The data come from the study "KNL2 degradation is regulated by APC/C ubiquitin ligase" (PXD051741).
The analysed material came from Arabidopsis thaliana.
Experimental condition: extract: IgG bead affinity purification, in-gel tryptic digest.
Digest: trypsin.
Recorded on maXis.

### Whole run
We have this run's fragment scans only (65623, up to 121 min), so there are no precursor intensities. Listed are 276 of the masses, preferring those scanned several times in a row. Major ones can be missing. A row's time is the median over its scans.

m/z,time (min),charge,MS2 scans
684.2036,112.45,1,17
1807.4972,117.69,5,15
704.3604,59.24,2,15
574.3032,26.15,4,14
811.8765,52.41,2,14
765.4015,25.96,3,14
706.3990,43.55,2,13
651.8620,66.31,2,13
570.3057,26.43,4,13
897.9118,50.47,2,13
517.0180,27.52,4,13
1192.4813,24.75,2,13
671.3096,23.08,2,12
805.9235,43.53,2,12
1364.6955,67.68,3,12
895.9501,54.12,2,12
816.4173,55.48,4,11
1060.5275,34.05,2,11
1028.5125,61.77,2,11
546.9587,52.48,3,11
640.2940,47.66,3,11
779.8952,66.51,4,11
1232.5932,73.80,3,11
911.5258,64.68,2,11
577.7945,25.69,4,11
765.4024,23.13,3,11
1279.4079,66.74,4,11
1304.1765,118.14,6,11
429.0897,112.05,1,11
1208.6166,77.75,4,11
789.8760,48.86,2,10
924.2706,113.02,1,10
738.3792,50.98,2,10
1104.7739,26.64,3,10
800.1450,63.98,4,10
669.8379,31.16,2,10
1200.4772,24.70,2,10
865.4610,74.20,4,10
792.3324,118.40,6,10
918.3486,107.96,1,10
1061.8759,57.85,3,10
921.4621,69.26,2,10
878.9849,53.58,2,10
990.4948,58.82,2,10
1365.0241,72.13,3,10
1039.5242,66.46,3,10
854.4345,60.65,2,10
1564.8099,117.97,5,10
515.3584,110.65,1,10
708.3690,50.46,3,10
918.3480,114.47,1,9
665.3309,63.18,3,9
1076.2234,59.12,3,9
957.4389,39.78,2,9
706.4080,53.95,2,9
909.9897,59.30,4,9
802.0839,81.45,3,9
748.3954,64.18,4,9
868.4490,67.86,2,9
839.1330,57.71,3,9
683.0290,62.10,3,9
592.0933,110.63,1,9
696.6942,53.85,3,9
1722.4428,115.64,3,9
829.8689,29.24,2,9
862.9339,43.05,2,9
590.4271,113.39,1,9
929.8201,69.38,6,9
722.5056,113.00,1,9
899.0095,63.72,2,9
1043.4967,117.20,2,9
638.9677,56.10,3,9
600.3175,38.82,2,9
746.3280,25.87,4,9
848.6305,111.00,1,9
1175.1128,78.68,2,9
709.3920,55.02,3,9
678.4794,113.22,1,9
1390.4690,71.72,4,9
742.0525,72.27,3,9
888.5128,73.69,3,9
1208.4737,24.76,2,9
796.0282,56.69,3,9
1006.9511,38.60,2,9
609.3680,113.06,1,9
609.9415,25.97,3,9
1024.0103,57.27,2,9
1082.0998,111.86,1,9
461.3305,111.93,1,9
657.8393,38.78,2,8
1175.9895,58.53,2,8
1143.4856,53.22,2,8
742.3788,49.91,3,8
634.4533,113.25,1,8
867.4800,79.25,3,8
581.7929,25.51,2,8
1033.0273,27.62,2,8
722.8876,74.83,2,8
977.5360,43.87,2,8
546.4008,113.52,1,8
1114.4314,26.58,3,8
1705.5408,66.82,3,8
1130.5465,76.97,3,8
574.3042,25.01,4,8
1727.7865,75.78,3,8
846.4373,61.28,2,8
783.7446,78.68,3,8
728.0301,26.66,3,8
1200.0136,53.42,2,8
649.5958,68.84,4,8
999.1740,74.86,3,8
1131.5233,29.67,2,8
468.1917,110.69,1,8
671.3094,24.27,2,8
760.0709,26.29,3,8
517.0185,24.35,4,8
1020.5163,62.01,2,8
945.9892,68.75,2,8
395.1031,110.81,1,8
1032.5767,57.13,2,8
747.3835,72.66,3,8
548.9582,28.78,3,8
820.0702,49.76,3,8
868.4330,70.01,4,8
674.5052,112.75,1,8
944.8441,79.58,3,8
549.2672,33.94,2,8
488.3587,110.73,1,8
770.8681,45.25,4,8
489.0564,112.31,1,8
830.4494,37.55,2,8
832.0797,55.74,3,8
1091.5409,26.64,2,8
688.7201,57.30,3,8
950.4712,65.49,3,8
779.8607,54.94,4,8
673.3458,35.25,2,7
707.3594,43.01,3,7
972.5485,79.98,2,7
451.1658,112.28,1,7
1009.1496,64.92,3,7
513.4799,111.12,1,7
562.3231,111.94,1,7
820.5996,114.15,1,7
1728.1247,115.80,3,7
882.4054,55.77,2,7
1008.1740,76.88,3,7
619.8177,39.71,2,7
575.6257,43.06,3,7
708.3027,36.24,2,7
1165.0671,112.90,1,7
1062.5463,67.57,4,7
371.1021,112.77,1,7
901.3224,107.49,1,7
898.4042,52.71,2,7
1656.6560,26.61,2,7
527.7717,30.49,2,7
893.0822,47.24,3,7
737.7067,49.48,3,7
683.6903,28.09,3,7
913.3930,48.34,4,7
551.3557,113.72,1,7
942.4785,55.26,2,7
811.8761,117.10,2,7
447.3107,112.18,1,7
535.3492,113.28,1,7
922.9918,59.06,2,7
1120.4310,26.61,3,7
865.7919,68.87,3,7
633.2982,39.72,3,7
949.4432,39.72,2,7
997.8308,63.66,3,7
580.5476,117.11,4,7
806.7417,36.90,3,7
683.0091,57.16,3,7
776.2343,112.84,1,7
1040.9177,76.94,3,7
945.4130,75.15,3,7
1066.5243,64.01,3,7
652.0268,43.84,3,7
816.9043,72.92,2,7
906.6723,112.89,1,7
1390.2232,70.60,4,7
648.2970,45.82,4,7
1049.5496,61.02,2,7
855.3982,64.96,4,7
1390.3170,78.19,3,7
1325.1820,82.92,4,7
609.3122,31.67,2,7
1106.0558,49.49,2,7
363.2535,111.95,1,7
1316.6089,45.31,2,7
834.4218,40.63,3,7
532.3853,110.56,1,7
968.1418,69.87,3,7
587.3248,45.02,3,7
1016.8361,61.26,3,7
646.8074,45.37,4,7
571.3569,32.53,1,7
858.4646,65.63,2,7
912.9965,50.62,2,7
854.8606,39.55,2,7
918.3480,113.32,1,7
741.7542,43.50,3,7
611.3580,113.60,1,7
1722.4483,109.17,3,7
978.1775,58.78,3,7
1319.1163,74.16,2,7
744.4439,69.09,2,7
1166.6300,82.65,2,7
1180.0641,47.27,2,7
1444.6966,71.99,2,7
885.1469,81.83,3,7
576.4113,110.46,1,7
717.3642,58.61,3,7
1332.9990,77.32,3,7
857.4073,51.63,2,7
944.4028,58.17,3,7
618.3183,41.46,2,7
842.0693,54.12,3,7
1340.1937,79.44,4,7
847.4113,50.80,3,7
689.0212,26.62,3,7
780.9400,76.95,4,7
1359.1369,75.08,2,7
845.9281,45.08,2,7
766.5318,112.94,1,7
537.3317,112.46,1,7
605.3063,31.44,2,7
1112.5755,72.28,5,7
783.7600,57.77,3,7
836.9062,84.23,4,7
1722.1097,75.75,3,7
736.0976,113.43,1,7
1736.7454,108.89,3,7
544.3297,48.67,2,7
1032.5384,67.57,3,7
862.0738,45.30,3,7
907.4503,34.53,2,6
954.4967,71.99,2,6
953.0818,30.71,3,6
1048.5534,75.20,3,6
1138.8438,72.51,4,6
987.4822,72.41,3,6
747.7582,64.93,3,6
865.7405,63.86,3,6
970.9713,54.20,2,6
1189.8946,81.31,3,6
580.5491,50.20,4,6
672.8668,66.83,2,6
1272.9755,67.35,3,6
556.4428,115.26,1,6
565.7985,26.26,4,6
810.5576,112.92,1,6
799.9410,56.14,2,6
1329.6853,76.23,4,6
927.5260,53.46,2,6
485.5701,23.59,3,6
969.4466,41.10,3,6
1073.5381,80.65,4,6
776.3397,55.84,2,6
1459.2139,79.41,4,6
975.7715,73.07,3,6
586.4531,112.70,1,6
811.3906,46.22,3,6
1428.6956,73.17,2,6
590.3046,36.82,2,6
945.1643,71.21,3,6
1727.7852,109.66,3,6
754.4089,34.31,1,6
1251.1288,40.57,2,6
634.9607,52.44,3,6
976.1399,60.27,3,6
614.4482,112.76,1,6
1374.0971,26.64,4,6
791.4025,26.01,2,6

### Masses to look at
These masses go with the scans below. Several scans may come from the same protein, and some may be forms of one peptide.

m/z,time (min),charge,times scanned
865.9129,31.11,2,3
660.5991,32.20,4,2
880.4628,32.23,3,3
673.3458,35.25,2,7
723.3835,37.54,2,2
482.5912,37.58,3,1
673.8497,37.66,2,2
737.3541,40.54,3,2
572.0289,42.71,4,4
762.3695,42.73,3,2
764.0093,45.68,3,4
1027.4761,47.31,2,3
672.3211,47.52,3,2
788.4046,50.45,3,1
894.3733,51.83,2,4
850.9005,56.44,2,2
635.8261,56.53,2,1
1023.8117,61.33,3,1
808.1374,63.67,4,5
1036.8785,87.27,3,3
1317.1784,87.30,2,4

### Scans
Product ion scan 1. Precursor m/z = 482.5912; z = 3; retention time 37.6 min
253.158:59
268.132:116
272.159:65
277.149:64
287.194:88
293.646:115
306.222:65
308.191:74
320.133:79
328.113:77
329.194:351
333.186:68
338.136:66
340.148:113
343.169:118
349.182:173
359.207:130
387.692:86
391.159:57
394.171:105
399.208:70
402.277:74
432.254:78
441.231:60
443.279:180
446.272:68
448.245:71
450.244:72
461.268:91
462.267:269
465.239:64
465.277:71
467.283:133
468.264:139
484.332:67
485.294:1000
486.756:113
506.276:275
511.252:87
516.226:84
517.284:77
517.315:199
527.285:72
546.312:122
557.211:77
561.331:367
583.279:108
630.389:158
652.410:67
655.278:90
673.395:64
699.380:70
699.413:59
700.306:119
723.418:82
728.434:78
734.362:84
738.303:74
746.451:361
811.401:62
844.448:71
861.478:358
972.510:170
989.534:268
Ion assignments:
b(3)-H2O	340.148
y(3)	349.182
y(4)	462.267
y(9)-NH3²⁺	486.756
y(5)	561.331
b(6)	700.306
y(7)-H2O	728.434
y(7)	746.451
y(8)-NH3	844.448
y(8)	861.478
y(9)-NH3	972.510
y(9)	989.534
Possible identities: {"VEEVQDGKVISSR": "confident, 99%"}

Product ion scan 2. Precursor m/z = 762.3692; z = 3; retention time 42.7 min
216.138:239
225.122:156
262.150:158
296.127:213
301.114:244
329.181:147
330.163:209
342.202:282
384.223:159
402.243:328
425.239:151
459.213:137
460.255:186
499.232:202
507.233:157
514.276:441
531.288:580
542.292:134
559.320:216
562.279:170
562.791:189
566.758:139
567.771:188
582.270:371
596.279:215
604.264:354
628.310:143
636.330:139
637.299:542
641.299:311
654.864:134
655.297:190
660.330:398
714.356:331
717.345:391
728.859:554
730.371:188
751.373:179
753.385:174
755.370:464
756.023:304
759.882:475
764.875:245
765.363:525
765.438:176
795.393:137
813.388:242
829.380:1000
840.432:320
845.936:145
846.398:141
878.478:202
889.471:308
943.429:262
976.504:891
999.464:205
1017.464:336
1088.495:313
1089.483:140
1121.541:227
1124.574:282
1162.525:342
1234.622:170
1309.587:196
Ion assignments:
y(3)	402.243
b(8)-H2O²⁺	499.232
b(4)	514.276
y(4)	531.288
b(10)²⁺	655.297
y(5)	660.330
b(6)	714.356
y(11)²⁺	728.859
b(13)²⁺	813.388
b(7)	829.380
y(7)	889.471
y(8)	976.504
y(16)-NH3²⁺	999.464
b(9)	1162.525
b(10)	1309.587
Possible identities: {"NRKDAEDWFFSKTEELNR": "confident, 99%"}

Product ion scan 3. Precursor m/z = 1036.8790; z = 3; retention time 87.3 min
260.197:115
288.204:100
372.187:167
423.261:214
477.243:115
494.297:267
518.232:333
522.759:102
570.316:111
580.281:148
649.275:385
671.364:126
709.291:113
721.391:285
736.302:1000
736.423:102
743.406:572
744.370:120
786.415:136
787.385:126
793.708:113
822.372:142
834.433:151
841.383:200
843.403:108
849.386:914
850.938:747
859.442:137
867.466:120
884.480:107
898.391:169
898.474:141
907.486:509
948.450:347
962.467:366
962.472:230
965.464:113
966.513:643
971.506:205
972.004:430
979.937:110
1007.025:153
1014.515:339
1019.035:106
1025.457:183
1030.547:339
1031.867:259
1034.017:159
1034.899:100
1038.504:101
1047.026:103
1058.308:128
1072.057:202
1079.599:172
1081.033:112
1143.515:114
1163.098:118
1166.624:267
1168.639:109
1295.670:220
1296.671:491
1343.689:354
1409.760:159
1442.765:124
Ion assignments:
y(2)	260.197
y(3)	423.261
y(4)	494.297
b(5)	570.316
b(6)	671.364
b(13)²⁺	721.391
y(6)	736.423
y(14)²⁺	834.433
b(15)²⁺	850.938
b(16)-H2O²⁺	898.474
b(16)²⁺	907.486
y(8)	966.513
b(17)²⁺	972.004
b(19)²⁺	1072.057
y(9)	1079.599
y(20)²⁺	1163.098
y(10)	1166.624
y(11)	1295.670
b(24)²⁺	1343.689
Possible identities: {"VLDELTLTKADLEMQIESLTEELAYLK": "confident, 99%"}

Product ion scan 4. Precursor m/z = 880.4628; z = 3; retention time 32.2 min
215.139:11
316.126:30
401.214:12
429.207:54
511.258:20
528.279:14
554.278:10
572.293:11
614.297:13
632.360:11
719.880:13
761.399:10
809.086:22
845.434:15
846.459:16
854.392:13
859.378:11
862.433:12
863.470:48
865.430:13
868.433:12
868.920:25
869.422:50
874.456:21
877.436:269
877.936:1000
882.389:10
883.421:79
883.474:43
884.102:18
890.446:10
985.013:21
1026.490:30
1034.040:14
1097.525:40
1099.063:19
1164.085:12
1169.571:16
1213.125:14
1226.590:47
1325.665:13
Ion assignments:
b(2)	215.139
b(5)-H2O	554.278
b(5)	572.293
y(21)³⁺	809.086
y(15)²⁺	863.470
parent-H2O³⁺	874.456
y(17)²⁺	985.013
y(19)²⁺	1099.063
y(21)²⁺	1213.125
Possible identities: {"TIVEEVQDGKVISSREQVHQTTR": "tentative, 60%", "something unlisted": "tentative, 40%"}

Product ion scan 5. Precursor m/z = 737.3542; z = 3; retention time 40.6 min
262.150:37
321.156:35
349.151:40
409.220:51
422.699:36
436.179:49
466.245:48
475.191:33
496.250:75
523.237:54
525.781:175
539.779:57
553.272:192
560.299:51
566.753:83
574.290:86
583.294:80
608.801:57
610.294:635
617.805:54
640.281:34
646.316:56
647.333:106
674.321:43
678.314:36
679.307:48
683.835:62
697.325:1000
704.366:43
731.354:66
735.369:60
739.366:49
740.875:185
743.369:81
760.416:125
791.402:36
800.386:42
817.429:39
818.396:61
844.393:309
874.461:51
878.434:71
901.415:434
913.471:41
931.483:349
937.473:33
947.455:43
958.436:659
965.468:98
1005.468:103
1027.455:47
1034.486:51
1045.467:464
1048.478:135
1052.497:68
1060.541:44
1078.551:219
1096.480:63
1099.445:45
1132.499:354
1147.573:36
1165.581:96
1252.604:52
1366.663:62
Ion assignments:
y(2)	262.150
internal GGFS	349.151
y(3)	409.220
y(8)²⁺	422.699
b(11)²⁺	466.245
y(4)	496.250
y(11)²⁺	523.237
b(12)²⁺	539.779
y(5)	553.272
b(6)	560.299
y(12)²⁺	566.753
b(13)-H2O²⁺	574.290
b(13)²⁺	583.294
y(6)	610.294
b(14)-H2O²⁺	617.805
y(13)²⁺	640.281
b(15)-H2O²⁺	646.316
b(7)	647.333
b(16)²⁺	683.835
y(7)	697.325
parent-H2O³⁺	731.354
b(8)	760.416
y(8)	844.393
b(10)	874.461
y(9)	901.415
b(11)-H2O	913.471
b(11)	931.483
y(10)	958.436
y(22)²⁺	1005.468
y(11)-H2O	1027.455
y(11)	1045.467
b(12)-H2O	1060.541
b(12)	1078.551
y(12)	1132.499
b(13)-H2O	1147.573
b(13)	1165.581
b(14)	1252.604
b(16)	1366.663
Possible identities: {"ISSSKGSLGGGFSSGGFSGGSFSR": "confident, 99%"}

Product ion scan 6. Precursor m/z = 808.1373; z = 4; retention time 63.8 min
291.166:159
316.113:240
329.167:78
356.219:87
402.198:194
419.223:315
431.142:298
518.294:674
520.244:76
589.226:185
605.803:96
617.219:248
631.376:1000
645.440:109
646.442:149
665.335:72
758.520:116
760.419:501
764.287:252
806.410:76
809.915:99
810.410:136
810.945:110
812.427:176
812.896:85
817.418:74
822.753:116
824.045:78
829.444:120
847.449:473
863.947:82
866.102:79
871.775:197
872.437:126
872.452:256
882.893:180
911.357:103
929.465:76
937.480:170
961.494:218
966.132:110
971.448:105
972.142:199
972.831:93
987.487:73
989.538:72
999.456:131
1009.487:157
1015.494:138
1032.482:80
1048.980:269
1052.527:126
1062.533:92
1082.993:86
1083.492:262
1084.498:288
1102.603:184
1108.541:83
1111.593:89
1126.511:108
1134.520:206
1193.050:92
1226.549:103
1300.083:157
Ion assignments:
y(3)	291.166
b(3)	316.113
y(4)-NH3	402.198
y(4)	419.223
b(4)	431.142
y(5)	518.294
a(5)	589.226
b(5)	617.219
y(6)	631.376
y(7)	760.419
b(6)	764.287
y(22)³⁺	822.753
b(21)³⁺	824.045
y(8)-H2O	829.444
y(8)	847.449
y(23)³⁺	871.775
b(7)	911.357
y(17)²⁺	937.480
y(9)	961.494
y(25)³⁺	972.142
b(17)²⁺	1048.980
y(19)²⁺	1052.527
y(10)	1062.533
b(18)²⁺	1084.498
b(19)-NH3²⁺	1126.511
b(21)-H2O²⁺	1226.549
b(22)²⁺	1300.083
Possible identities: {"DAEDWFFSKTEELNREVATNSELVQSGK": "confident, 99%"}

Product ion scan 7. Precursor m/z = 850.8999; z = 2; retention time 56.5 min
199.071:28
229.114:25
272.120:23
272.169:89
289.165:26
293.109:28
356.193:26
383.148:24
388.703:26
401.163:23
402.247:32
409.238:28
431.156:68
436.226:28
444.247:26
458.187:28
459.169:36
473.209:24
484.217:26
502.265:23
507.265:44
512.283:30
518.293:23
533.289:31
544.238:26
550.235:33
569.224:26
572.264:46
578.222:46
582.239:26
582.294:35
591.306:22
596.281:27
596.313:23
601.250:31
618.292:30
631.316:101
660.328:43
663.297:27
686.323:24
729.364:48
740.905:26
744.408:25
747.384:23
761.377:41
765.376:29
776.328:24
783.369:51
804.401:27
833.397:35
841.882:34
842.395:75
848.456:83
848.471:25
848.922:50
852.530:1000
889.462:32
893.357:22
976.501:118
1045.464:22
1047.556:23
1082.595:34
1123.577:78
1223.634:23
Compared with scan 2, this peptide measures about 584.30 Da lighter. Recurring here: that scan's y(3), y(5), y(7) and y(8). Moved by the same mass: scan 2's b(9) to 578.222 (b(4) here).
Ion assignments:
y(2)	289.165
y(3)	402.247
b(3)	431.156
b(4)	578.222
y(5)	660.328
y(6)	761.377
parent-H2O²⁺	841.882
parent-NH3²⁺	842.395
y(7)	889.462
y(8)	976.501
y(9)	1123.577
Possible identities: {"EDWFFSKTEELNR": "confident, 99%"}

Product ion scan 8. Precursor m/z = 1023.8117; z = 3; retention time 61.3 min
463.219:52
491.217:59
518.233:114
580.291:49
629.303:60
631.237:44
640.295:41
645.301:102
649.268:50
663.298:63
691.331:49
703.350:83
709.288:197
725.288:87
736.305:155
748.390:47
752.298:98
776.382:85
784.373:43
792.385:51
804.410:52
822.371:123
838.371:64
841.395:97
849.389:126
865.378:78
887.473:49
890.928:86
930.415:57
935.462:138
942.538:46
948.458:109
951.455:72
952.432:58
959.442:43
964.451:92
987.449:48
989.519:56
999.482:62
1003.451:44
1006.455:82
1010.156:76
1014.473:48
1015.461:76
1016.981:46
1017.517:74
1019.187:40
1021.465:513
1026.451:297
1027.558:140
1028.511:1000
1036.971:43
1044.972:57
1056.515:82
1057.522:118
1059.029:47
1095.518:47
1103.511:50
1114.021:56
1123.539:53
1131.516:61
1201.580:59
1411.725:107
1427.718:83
Ion assignments:
y(4)	518.233
y(5)	649.268
b(6)	691.331
y(6)	736.305
b(7)	804.410
y(7)	849.389
y(8)	948.458
Possible identities: {"VLYDAELSQM[+15.9949]Q[+0.9840]THVSDTSVVLSMDNNR": "tentative, 40%", "VLYDAELSQ[+0.9840]M[+15.9949]QTHVSDTSVVLSMDNNR": "doubtful, 20%", "VLYDAELSQM[+15.9949]QTHVSDTSVVLSMDNNR picked at isotope +1": "doubtful, 20%", "something unlisted": "doubtful, 20%"}

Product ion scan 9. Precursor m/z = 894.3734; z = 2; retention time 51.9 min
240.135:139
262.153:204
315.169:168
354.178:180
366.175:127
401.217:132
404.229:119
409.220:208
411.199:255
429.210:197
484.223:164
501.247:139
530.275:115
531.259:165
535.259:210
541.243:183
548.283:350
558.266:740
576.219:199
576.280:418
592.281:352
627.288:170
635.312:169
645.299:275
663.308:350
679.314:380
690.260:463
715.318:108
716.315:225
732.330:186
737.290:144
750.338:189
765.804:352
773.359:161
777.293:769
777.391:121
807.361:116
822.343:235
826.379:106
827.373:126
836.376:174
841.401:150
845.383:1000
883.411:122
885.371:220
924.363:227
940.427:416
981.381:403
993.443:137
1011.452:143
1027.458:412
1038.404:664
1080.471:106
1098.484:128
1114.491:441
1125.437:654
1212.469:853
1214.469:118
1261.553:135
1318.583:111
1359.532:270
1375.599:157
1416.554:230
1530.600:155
Ion assignments:
b(3)-H2O	240.135
y(2)	262.153
b(4)	315.169
b(5)-H2O	354.178
a(6)	401.217
y(3)	409.220
b(6)-H2O	411.199
b(6)	429.210
y(5)-H3PO4	535.259
a(7)	548.283
b(7)-H2O	558.266
y(4)	576.219
b(7)	576.280
y(6)-H3PO4	592.281
a(8)	635.312
b(8)-H2O	645.299
b(8)	663.308
y(7)-H3PO4	679.314
y(6)	690.260
b(9)-H2O	732.330
y(15)²⁺	737.290
b(9)	750.338
y(16)²⁺	765.804
y(17)-H3PO4²⁺	773.359
y(7)	777.293
b(10)	807.361
y(17)²⁺	822.343
y(8)-H3PO4	826.379
parent-H3PO4²⁺	845.383
y(9)-H3PO4	883.411
parent-H2O²⁺	885.371
y(8)	924.363
y(10)-H3PO4	940.427
y(9)	981.381
b(12)-H2O	993.443
b(12)	1011.452
y(11)-H3PO4	1027.458
y(10)	1038.404
b(13)-H2O	1080.471
b(13)	1098.484
y(12)-H3PO4	1114.491
y(11)	1125.437
y(12)	1212.469
y(13)-H3PO4	1261.553
y(14)-H3PO4	1318.583
y(13)	1359.532
y(15)-H3PO4	1375.599
y(14)	1416.554
y(16)	1530.600
Possible identities: {"GSLGGGFSSGGFSGGS[+79.9663]FSR": "fairly confident, 95%"}

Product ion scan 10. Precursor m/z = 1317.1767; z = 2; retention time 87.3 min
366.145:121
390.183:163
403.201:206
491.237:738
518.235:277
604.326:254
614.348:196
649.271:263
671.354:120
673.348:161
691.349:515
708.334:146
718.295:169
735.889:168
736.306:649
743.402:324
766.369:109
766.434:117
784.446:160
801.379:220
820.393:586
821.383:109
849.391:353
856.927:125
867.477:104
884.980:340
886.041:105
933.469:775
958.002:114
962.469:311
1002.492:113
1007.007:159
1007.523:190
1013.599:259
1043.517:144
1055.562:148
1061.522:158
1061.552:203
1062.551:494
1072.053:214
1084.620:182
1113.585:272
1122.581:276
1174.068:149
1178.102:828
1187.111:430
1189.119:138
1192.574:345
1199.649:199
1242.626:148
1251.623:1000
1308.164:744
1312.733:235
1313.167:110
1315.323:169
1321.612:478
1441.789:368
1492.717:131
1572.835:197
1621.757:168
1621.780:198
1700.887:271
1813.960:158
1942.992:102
Relative to scan 3, this peptide measures about 475.28 Da lighter. The peaks in common include that scan's b(6) and b(19)²⁺. Moved by the same mass: scan 3's y(8) to 491.237 (y(4) here), y(9) to 604.326 (y(5) here), y(10) to 691.349 (y(6) here), y(11) to 820.393 (y(7) here).
Ion assignments:
y(3)	390.183
y(4)	491.237
y(5)	604.326
b(6)	671.354
y(6)-H2O	673.348
y(6)	691.349
b(7)-H2O	766.434
b(7)	784.446
y(7)	820.393
b(8)-H2O	867.477
y(8)	933.469
b(18)-NH3²⁺	1007.007
b(9)	1013.599
y(9)-H2O	1043.517
y(9)	1061.522
b(19)²⁺	1072.053
b(10)	1084.620
b(20)-H2O²⁺	1113.585
b(20)²⁺	1122.581
b(21)-H2O²⁺	1178.102
b(21)²⁺	1187.111
y(10)	1192.574
b(11)	1199.649
b(22)-H2O²⁺	1242.626
b(22)²⁺	1251.623
parent-H2O²⁺	1308.164
b(12)	1312.733
y(11)	1321.612
b(13)	1441.789
b(14)	1572.835
b(15)	1700.887
b(16)	1813.960
b(17)	1942.992
Possible identities: {"VLDELTLTKADLEMQIESLTEEL": "confident, 99%"}

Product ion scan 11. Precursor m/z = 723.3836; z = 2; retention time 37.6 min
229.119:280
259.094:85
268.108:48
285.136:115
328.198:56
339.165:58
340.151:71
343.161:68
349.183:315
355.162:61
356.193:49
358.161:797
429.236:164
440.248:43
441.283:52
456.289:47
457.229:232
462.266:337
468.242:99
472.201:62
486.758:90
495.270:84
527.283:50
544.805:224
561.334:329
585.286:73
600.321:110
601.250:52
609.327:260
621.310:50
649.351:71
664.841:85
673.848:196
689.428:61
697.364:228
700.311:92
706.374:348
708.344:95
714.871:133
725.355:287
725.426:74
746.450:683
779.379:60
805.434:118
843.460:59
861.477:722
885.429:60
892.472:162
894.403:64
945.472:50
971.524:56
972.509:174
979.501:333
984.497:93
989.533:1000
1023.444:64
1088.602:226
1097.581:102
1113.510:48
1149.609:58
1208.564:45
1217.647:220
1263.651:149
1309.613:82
The same neutral mass as scan 1, in a different charge state and at about the same time. The peaks in common include scan 1's b(6), y(3), y(4), y(5), y(7), y(8) and y(9).
Ion assignments:
b(2)	229.119
internal EE	259.094
b(3)-H2O	340.151
internal VQD	343.161
y(3)	349.183
b(3)	358.161
a(4)	429.236
b(4)	457.229
y(4)	462.266
internal EVQD	472.201
y(9)-NH3²⁺	486.758
y(9)²⁺	495.270
y(10)²⁺	544.805
y(5)	561.334
b(5)	585.286
y(11)-H2O²⁺	600.321
y(11)²⁺	609.327
y(12)-H2O²⁺	664.841
y(12)²⁺	673.848
y(6)	689.428
b(6)	700.311
parent-NH3²⁺	714.871
y(7)	746.450
y(8)-H2O	843.460
y(8)	861.477
b(8)	885.429
y(9)-H2O	971.524
y(9)-NH3	972.509
b(9)	984.497
y(9)	989.533
y(10)	1088.602
b(10)	1097.581
y(11)	1217.647
Possible identities: {"VEEVQDGKVISSR": "confident, 99%"}

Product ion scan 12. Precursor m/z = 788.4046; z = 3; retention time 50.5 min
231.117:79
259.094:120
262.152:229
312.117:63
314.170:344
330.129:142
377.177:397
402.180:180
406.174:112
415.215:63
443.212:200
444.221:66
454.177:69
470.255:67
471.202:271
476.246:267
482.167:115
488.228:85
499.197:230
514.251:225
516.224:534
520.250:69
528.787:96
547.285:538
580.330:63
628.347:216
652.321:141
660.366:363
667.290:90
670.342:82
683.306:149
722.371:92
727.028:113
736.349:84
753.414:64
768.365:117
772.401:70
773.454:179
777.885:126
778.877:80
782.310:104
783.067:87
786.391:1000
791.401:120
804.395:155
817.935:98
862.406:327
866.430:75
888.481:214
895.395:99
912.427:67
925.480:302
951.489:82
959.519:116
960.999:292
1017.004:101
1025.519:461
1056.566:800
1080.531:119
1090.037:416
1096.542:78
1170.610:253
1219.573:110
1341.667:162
Ion assignments:
internal EEA-H2O	312.117
b(3)	314.170
internal EEA	330.129
a(4)	415.215
b(4)	443.212
b(5)	514.251
y(4)	652.321
y(17)³⁺	727.028
y(11)²⁺	753.414
y(12)²⁺	817.935
y(14)²⁺	925.480
y(15)²⁺	960.999
y(16)-NH3²⁺	1017.004
y(16)²⁺	1025.519
y(17)²⁺	1090.037
Possible identities: {"ALEEANTELEVKIRDWYQR": "fairly confident, 90%"}

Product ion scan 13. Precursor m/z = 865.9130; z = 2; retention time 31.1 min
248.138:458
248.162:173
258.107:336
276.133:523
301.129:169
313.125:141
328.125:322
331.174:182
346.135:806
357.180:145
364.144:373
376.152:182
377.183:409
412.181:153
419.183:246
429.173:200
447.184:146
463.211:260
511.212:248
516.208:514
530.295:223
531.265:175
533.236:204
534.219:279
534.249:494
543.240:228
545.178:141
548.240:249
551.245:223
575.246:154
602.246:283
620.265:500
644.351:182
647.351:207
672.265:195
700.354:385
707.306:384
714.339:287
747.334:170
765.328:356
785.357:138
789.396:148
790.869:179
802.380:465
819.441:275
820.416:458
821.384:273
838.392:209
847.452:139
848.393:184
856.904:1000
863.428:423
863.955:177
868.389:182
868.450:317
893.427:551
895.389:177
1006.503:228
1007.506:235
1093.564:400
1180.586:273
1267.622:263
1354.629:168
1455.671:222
Ion assignments:
a(2)	248.138
b(2)	276.133
y(5)-H2O	346.135
y(5)	364.144
b(3)	377.183
b(4)-NH3	447.184
b(5)-H2O	533.236
b(5)-NH3	534.219
y(7)	534.249
b(5)	551.245
b(6)-H2O	620.265
b(7)-H2O	707.306
y(10)-H2O	747.334
y(10)	765.328
b(8)-NH3	821.384
b(8)	838.392
parent-H2O²⁺	856.904
y(11)	893.427
y(12)	1006.503
y(12) iso1	1007.506
y(13)	1093.564
y(14)	1180.586
y(15)	1267.622
y(16)	1354.629
y(17)	1455.671
Possible identities: {"QFTSSSSIKGSSGLGGGSS": "confident, 99%"}

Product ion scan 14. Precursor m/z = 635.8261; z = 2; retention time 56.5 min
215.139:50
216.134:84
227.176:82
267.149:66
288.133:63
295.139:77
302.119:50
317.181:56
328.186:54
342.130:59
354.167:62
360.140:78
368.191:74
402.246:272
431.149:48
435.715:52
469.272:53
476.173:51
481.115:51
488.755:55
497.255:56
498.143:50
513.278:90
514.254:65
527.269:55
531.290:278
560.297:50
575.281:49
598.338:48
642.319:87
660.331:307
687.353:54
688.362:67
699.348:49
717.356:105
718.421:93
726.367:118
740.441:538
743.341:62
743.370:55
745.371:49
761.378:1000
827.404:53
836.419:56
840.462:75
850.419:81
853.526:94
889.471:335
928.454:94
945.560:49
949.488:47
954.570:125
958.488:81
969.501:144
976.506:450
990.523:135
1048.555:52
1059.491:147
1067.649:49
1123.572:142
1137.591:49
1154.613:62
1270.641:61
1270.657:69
Compared with scan 7, this peptide measures about 430.15 Da lighter. The peaks in common include scan 7's y(3), y(5), y(6), y(7), y(8) and y(9).
Ion assignments:
internal SK	216.134
a(2)	267.149
internal SKT	317.181
internal TEE-H2O	342.130
internal TEE	360.140
y(3)	402.246
y(8)²⁺	488.755
y(4)-H2O	513.278
y(4)	531.290
y(5)-H2O	642.319
y(5)	660.331
y(6)-H2O	743.370
y(6)	761.378
y(7)	889.471
y(8)-H2O	958.488
y(8)	976.506
y(9)	1123.572
parent	1270.641
Possible identities: {"FFSKTEELNR": "confident, 99%"}

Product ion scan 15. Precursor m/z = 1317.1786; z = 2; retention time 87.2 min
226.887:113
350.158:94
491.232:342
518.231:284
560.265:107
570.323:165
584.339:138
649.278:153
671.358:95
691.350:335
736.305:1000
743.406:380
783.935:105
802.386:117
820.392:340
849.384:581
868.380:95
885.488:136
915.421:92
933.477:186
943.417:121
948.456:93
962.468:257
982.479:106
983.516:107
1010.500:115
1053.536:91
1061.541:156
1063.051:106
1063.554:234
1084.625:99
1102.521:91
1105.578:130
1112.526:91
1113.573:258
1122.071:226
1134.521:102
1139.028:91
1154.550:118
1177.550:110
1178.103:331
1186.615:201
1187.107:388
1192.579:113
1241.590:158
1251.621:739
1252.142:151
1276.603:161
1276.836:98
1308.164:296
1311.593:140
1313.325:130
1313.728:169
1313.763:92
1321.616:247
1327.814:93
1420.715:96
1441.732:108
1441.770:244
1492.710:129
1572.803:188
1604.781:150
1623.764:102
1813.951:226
The same precursor as scan 10 and at about the same time. Recurring here: scan 10's b(22)²⁺, y(4), y(6), y(7), y(8), y(9), y(10) and y(11).
Ion assignments:
y(4)	491.232
b(5)	570.323
b(6)	671.358
y(6)	691.350
y(7)-H2O	802.386
y(7)	820.392
b(8)	885.488
y(8)	933.477
y(9)	1061.541
b(19)-H2O²⁺	1063.051
b(19)-NH3²⁺	1063.554
b(10)	1084.625
b(20)-H2O²⁺	1113.573
b(21)-H2O²⁺	1178.103
b(21)²⁺	1187.107
y(10)	1192.579
b(22)²⁺	1251.621
parent-H2O²⁺	1308.164
y(11)	1321.616
b(13)	1441.770
b(14)	1572.803
b(16)	1813.951
Possible identities: {"VLDELTLTKADLEMQIESLTEEL": "confident, 99%"}

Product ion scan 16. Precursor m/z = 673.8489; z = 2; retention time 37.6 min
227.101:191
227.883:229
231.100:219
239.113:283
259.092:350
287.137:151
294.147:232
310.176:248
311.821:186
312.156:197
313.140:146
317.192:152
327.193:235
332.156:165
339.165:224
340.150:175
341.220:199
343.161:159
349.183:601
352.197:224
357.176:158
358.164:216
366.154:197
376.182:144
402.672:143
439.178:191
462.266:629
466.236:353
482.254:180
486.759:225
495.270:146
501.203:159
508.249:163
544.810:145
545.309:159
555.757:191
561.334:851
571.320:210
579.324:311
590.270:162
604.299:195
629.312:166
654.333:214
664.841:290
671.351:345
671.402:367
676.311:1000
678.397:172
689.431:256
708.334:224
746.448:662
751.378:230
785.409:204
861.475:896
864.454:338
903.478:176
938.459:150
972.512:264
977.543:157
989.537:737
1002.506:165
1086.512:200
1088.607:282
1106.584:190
Against scan 1, the neutral mass is about 99.07 Da lighter. The peaks in common include scan 1's y(3), y(4), y(5), y(7), y(8) and y(9).
Ion assignments:
a(2)	231.100
b(2)	259.092
y(3)-NH3	332.156
internal EVQ-H2O	339.165
b(3)-H2O	340.150
internal VQD	343.161
y(3)	349.183
internal EVQ	357.176
b(3)	358.164
y(4)	462.266
y(9)-NH3²⁺	486.759
y(9)²⁺	495.270
y(10)²⁺	544.810
y(10)²⁺ iso1	545.309
y(5)	561.334
parent-H2O²⁺	664.841
y(6)	689.431
y(7)	746.448
y(8)	861.475
y(9)-NH3	972.512
y(9)	989.537
y(10)	1088.607
Possible identities: {"EEVQDGKVISSR": "confident, 99%"}

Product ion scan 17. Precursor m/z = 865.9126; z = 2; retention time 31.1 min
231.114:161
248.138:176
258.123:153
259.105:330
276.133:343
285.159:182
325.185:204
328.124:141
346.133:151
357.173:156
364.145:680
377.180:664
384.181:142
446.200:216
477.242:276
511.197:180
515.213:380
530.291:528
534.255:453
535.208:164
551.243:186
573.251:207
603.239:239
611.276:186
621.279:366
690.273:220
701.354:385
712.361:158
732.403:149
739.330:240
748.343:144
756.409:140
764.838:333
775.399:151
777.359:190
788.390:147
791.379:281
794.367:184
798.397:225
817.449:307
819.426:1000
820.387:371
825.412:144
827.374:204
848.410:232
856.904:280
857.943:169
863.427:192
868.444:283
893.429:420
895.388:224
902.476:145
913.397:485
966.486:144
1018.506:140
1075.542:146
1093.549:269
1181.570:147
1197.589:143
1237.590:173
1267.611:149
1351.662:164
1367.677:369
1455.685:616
The same precursor as scan 13 and at about the same time. The peaks in common include scan 13's b(3), b(5), y(5), y(7), y(11), y(13), y(15) and y(17).
Ion assignments:
a(2)	248.138
b(2)-H2O	258.123
b(2)-NH3	259.105
b(2)	276.133
y(5)-H2O	346.133
y(5)	364.145
b(3)	377.180
b(4)-H2O	446.200
y(7)	534.255
b(5)	551.243
y(8)	621.279
b(8)-H2O	820.387
parent-H2O²⁺	856.904
y(11)	893.429
b(9)	966.486
y(13)-H2O	1075.542
y(13)	1093.549
y(15)	1267.611
b(14)	1367.677
y(17)	1455.685
Possible identities: {"QFTSSSSIKGSSGLGGGSS": "confident, 98%"}

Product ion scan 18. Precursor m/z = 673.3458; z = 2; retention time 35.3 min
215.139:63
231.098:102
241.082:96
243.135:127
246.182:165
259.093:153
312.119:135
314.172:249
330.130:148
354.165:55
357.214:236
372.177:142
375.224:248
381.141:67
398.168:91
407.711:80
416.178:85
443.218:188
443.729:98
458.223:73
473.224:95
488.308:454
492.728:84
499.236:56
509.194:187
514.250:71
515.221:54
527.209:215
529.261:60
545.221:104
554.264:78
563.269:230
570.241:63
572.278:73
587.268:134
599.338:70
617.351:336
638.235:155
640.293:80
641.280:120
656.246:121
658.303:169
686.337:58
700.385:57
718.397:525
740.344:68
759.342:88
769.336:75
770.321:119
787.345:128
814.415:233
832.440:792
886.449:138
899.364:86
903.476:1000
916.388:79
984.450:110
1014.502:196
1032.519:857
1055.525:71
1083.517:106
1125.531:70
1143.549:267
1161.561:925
Relative to scan 12, this peptide measures about 1017.51 Da lighter. Recurring here: scan 12's b(3), b(4) and b(5).
Ion assignments:
internal LE-CO	215.139
internal TE	231.098
internal EE-H2O	241.082
internal LE	243.135
y(2)	246.182
internal EE	259.093
internal EEA-H2O	312.119
b(3)	314.172
internal EEA	330.130
internal LEE-H2O	354.165
y(3)-H2O	357.214
internal LEE	372.177
y(3)	375.224
internal EANT	416.178
b(4)	443.218
y(8)-NH3²⁺	443.729
internal NTEL	458.223
internal TELE	473.224
y(4)	488.308
b(5)	514.250
y(10)-H2O²⁺	572.278
y(5)-H2O	599.338
y(5)	617.351
y(6)-H2O	700.385
y(6)	718.397
y(7)	832.440
y(8)-NH3	886.449
y(8)	903.476
y(9)-H2O	1014.502
y(9)	1032.519
y(10)-H2O	1143.549
y(10)	1161.561
Possible identities: {"ALEEANTELEVK": "confident, 99%"}

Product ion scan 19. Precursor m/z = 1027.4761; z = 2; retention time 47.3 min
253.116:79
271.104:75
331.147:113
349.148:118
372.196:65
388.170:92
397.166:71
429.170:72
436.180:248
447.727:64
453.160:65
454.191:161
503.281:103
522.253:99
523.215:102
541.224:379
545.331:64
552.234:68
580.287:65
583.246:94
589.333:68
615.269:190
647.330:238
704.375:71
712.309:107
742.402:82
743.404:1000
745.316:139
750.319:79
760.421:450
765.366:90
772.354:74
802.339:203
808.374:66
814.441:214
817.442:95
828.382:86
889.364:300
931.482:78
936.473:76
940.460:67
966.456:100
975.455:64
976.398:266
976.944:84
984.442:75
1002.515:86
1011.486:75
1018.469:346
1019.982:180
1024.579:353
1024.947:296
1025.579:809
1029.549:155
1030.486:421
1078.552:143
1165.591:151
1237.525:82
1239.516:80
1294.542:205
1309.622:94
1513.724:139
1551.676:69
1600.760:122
Compared with scan 5, the neutral mass is about 156.10 Da lighter. The peaks in common include that scan's b(7), b(8), b(11), b(12) and b(13). Moved by the same mass: that scan's y(3) to 253.116 (y(2) here), y(5) to 397.166 (y(4) here), y(6) to 454.191 (y(5) here), y(7) to 541.224 (y(6) here), y(9) to 745.316 (y(8) here).
Ion assignments:
y(2)	253.116
internal GGFS	349.148
y(4)	397.166
y(5)-H2O	436.180
y(5)	454.191
b(5)	503.281
y(6)-H2O	523.215
y(6)	541.224
b(7)	647.330
b(8)-H2O	742.402
b(8)-NH3	743.404
y(8)	745.316
b(8)	760.421
y(9)	802.339
b(9)	817.442
y(10)	889.364
b(11)	931.482
b(22)-NH3²⁺	966.456
y(11)	976.398
parent-H2O²⁺	1018.469
b(12)	1078.552
b(13)	1165.591
y(14)	1237.525
y(15)	1294.542
b(15)	1309.622
b(17)	1513.724
y(18)	1551.676
b(18)	1600.760
Possible identities: {"ISSSKGSLGGGFSSGGFSGGSFS": "confident, 99%"}

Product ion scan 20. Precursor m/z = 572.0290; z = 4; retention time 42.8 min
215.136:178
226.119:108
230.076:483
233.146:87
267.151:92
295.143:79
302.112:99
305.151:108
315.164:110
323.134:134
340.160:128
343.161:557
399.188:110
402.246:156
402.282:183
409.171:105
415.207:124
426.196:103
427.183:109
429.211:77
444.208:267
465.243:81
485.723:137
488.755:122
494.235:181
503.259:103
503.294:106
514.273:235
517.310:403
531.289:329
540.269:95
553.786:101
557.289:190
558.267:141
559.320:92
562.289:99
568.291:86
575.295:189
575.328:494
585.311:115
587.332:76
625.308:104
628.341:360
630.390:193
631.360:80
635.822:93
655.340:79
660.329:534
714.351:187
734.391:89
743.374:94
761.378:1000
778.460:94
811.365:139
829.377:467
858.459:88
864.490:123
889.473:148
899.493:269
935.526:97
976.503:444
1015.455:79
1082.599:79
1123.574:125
The same neutral mass as scan 2, at another charge and at about the same time. Shared peaks include scan 2's b(4), b(6), b(7), y(3), y(4), y(5), y(7) and y(8).
Ion assignments:
internal KDA	315.164
y(3)	402.246
internal KDAE	444.208
y(8)²⁺	488.755
b(4)	514.273
y(4)	531.289
y(9)²⁺	562.289
b(5)	585.311
y(10)²⁺	635.822
y(5)	660.329
b(6)	714.351
y(6)-H2O	743.374
y(6)	761.378
b(7)-H2O	811.365
b(7)	829.377
y(7)	889.473
y(8)	976.503
b(8)	1015.455
y(9)	1123.574
Possible identities: {"NRKDAEDWFFSKTEELNR": "confident, 99%"}

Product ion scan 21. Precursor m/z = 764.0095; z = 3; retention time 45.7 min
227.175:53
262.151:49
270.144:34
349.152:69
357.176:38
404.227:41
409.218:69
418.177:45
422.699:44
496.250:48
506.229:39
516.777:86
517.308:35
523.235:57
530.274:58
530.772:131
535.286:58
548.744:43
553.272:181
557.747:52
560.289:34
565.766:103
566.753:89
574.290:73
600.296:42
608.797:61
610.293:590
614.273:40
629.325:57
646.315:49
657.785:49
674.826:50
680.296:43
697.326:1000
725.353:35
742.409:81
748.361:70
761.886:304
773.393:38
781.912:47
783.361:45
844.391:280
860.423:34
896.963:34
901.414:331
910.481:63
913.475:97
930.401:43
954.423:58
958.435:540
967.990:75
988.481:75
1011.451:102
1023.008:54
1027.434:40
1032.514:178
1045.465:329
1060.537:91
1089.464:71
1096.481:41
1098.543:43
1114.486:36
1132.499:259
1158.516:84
Ion assignments:
y(2)	262.151
b(3)-H3PO4	270.144
internal GGFS	349.152
b(4)-H3PO4	357.176
y(3)	409.218
y(8)²⁺	422.699
y(4)	496.250
b(11)²⁺	506.229
y(11)²⁺	523.235
b(12)-H3PO4²⁺	530.772
y(5)	553.272
y(12)-H2O²⁺	557.747
y(12)²⁺	566.753
b(13)-H3PO4²⁺	574.290
y(6)	610.293
b(13)-H2O²⁺	614.273
b(7)-H3PO4	629.325
b(15)-H3PO4²⁺	646.315
b(14)-H2O²⁺	657.785
b(16)-H3PO4²⁺	674.826
y(7)-NH3	680.296
y(7)	697.326
b(8)-H3PO4	742.409
b(17)-H3PO4²⁺	748.361
y(8)	844.391
y(9)	901.414
b(11)-H3PO4	913.475
b(10)	954.423
y(10)	958.435
b(11)	1011.451
y(11)	1045.465
b(12)-H3PO4	1060.537
y(12)-H2O	1114.486
y(12)	1132.499
b(12)	1158.516
Possible identities: {"IS[+79.9663]SSKGSLGGGFSSGGFSGGSFSR": "doubtful, 30%", "ISS[+79.9663]SKGSLGGGFSSGGFSGGSFSR": "doubtful, 25%", "ISSSKGS[+79.9663]LGGGFSSGGFSGGSFSR": "doubtful, 20%", "ISSS[+79.9663]KGSLGGGFSSGGFSGGSFSR": "doubtful, 20%"}

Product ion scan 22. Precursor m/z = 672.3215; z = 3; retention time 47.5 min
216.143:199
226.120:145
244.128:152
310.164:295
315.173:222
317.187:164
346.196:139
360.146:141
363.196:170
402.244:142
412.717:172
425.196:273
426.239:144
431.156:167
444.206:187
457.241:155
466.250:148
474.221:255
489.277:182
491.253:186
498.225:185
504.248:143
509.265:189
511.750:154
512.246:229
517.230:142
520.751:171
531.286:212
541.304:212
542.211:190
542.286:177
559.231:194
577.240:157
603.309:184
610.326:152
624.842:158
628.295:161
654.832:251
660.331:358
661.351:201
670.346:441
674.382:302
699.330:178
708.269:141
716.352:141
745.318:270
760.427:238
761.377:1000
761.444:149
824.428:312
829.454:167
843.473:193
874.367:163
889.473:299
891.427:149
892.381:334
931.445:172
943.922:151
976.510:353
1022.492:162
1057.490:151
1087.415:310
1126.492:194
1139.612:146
Relative to scan 2, the neutral mass is about 270.14 Da lighter. Shared peaks include scan 2's y(3), y(4), y(5), y(7) and y(8). Moved by the same mass: that scan's b(4) to 244.128 (b(2) here), b(6) to 444.206 (b(4) here), b(7) to 559.231 (b(5) here), b(9) to 892.381 (b(7) here).
Ion assignments:
b(2)-H2O	226.120
b(2)	244.128
y(3)	402.244
internal EDW	431.156
b(4)	444.206
y(4)	531.286
b(5)-NH3	542.211
b(5)	559.231
y(5)	660.331
b(6)	745.318
y(6)	761.377
b(7)-H2O	874.367
y(7)	889.473
b(7)	892.381
y(15)²⁺	943.922
y(8)	976.510
b(9)	1126.492
Possible identities: {"KDAEDWFFSKTEELNR": "confident, 99%"}

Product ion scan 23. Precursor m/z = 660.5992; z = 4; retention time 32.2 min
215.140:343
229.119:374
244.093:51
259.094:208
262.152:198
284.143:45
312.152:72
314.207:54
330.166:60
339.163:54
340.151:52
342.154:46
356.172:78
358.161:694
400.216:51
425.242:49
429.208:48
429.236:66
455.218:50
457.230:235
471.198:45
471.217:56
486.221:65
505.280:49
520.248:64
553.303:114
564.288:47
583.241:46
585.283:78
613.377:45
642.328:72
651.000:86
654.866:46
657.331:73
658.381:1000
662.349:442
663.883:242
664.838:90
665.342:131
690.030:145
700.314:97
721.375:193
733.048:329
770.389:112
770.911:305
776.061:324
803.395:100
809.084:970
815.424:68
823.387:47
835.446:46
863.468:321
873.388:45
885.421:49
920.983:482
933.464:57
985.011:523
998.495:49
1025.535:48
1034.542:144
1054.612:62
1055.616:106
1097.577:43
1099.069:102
Ion assignments:
b(2)	215.140
internal VE	229.119
internal QD	244.093
internal EE	259.094
b(3)	314.207
internal VEE-H2O	340.151
internal VEE	358.161
internal DGKV	400.216
b(4)-H2O	425.242
internal QDGK	429.208
internal VEEV	457.230
internal EEVQ	486.221
y(5)	642.328
y(11)²⁺	664.838
y(11)²⁺ iso1	665.342
y(18)³⁺	690.030
y(12)²⁺	721.375
y(19)³⁺	733.048
y(13)²⁺	770.911
y(20)³⁺	776.061
y(21)³⁺	809.084
y(15)²⁺	863.468
y(16)²⁺	920.983
y(17)²⁺	985.011
y(8)	998.495
y(18)-H2O²⁺	1025.535
y(18)²⁺	1034.542
y(19)²⁺	1099.069
Possible identities: {"TIVEEVQDGKVISSREQVHQTTR": "confident, 99%"}

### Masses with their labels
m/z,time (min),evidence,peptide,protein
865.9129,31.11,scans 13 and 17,QFTSSSSIKGSSGLGGGSS,"KRT17 of Homo sapiens (or a close relative), a contaminant"
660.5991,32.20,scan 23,TIVEEVQDGKVISSREQVHQTTR,"KRT17 of Homo sapiens (or a close relative), a contaminant"
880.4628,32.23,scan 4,TIVEEVQDGKVISSREQVHQTTR (uncertain),"KRT17 of Homo sapiens (or a close relative), a contaminant, if the peptide is right"
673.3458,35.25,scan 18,ALEEANTELEVK,"KRT17 of Homo sapiens (or a close relative), a contaminant"
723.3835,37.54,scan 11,VEEVQDGKVISSR,"KRT17 of Homo sapiens (or a close relative), a contaminant"
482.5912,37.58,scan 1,VEEVQDGKVISSR,"KRT17 of Homo sapiens (or a close relative), a contaminant"
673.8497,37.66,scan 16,EEVQDGKVISSR,"KRT17 of Homo sapiens (or a close relative), a contaminant"
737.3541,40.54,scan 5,ISSSKGSLGGGFSSGGFSGGSFSR,"KRT10 of Homo sapiens (or a close relative), a contaminant"
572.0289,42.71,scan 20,NRKDAEDWFFSKTEELNR,"KRT17 of Homo sapiens (or a close relative), a contaminant"
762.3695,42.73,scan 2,NRKDAEDWFFSKTEELNR,"KRT17 of Homo sapiens (or a close relative), a contaminant"
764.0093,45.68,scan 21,IS[+79.9663]SSKGSLGGGFSSGGFSGGSFSR (site uncertain),"KRT10 of Homo sapiens (or a close relative), a contaminant"
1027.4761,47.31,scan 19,ISSSKGSLGGGFSSGGFSGGSFS,"KRT10 of Homo sapiens (or a close relative), a contaminant"
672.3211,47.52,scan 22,KDAEDWFFSKTEELNR,"KRT17 of Homo sapiens (or a close relative), a contaminant"
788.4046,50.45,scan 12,ALEEANTELEVKIRDWYQR,"KRT17 of Homo sapiens (or a close relative), a contaminant"
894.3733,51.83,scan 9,GSLGGGFSSGGFSGGS[+79.9663]FSR,"KRT10 of Homo sapiens (or a close relative), a contaminant"
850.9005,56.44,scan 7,EDWFFSKTEELNR,"KRT17 of Homo sapiens (or a close relative), a contaminant"
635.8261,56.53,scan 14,FFSKTEELNR,"KRT17 of Homo sapiens (or a close relative), a contaminant"
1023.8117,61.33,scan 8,VLYDAELSQM[+15.9949]Q[+0.9840]THVSDTSVVLSMDNNR (modification uncertain),-
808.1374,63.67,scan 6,DAEDWFFSKTEELNREVATNSELVQSGK,"KRT17 of Homo sapiens (or a close relative), a contaminant"
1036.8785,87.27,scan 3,VLDELTLTKADLEMQIESLTEELAYLK,"KRT10 of Homo sapiens (or a close relative), a contaminant"
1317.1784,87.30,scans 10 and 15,VLDELTLTKADLEMQIESLTEEL,"KRT10 of Homo sapiens (or a close relative), a contaminant"

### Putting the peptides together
- Scans 1, 2, 6, 7, 11, 12, 13, 14, 16, 17, 18, 20, 22 and 23: 11 peptides of Keratin, type I cytoskeletal 17 (KRT17, Q04695, Homo sapiens), a common contaminant. These scans cover residues 7-25, 104-122, 267-297 and 410-432 of its 432 residues. Scan 4 may belong here too.
- Scans 3, 5, 9, 10, 15, 19 and 21: 5 peptides of Keratin, type I cytoskeletal 10 (KRT10, P13645, Homo sapiens), a common contaminant. These scans cover residues 36-59 and 258-284 of its 584 residues.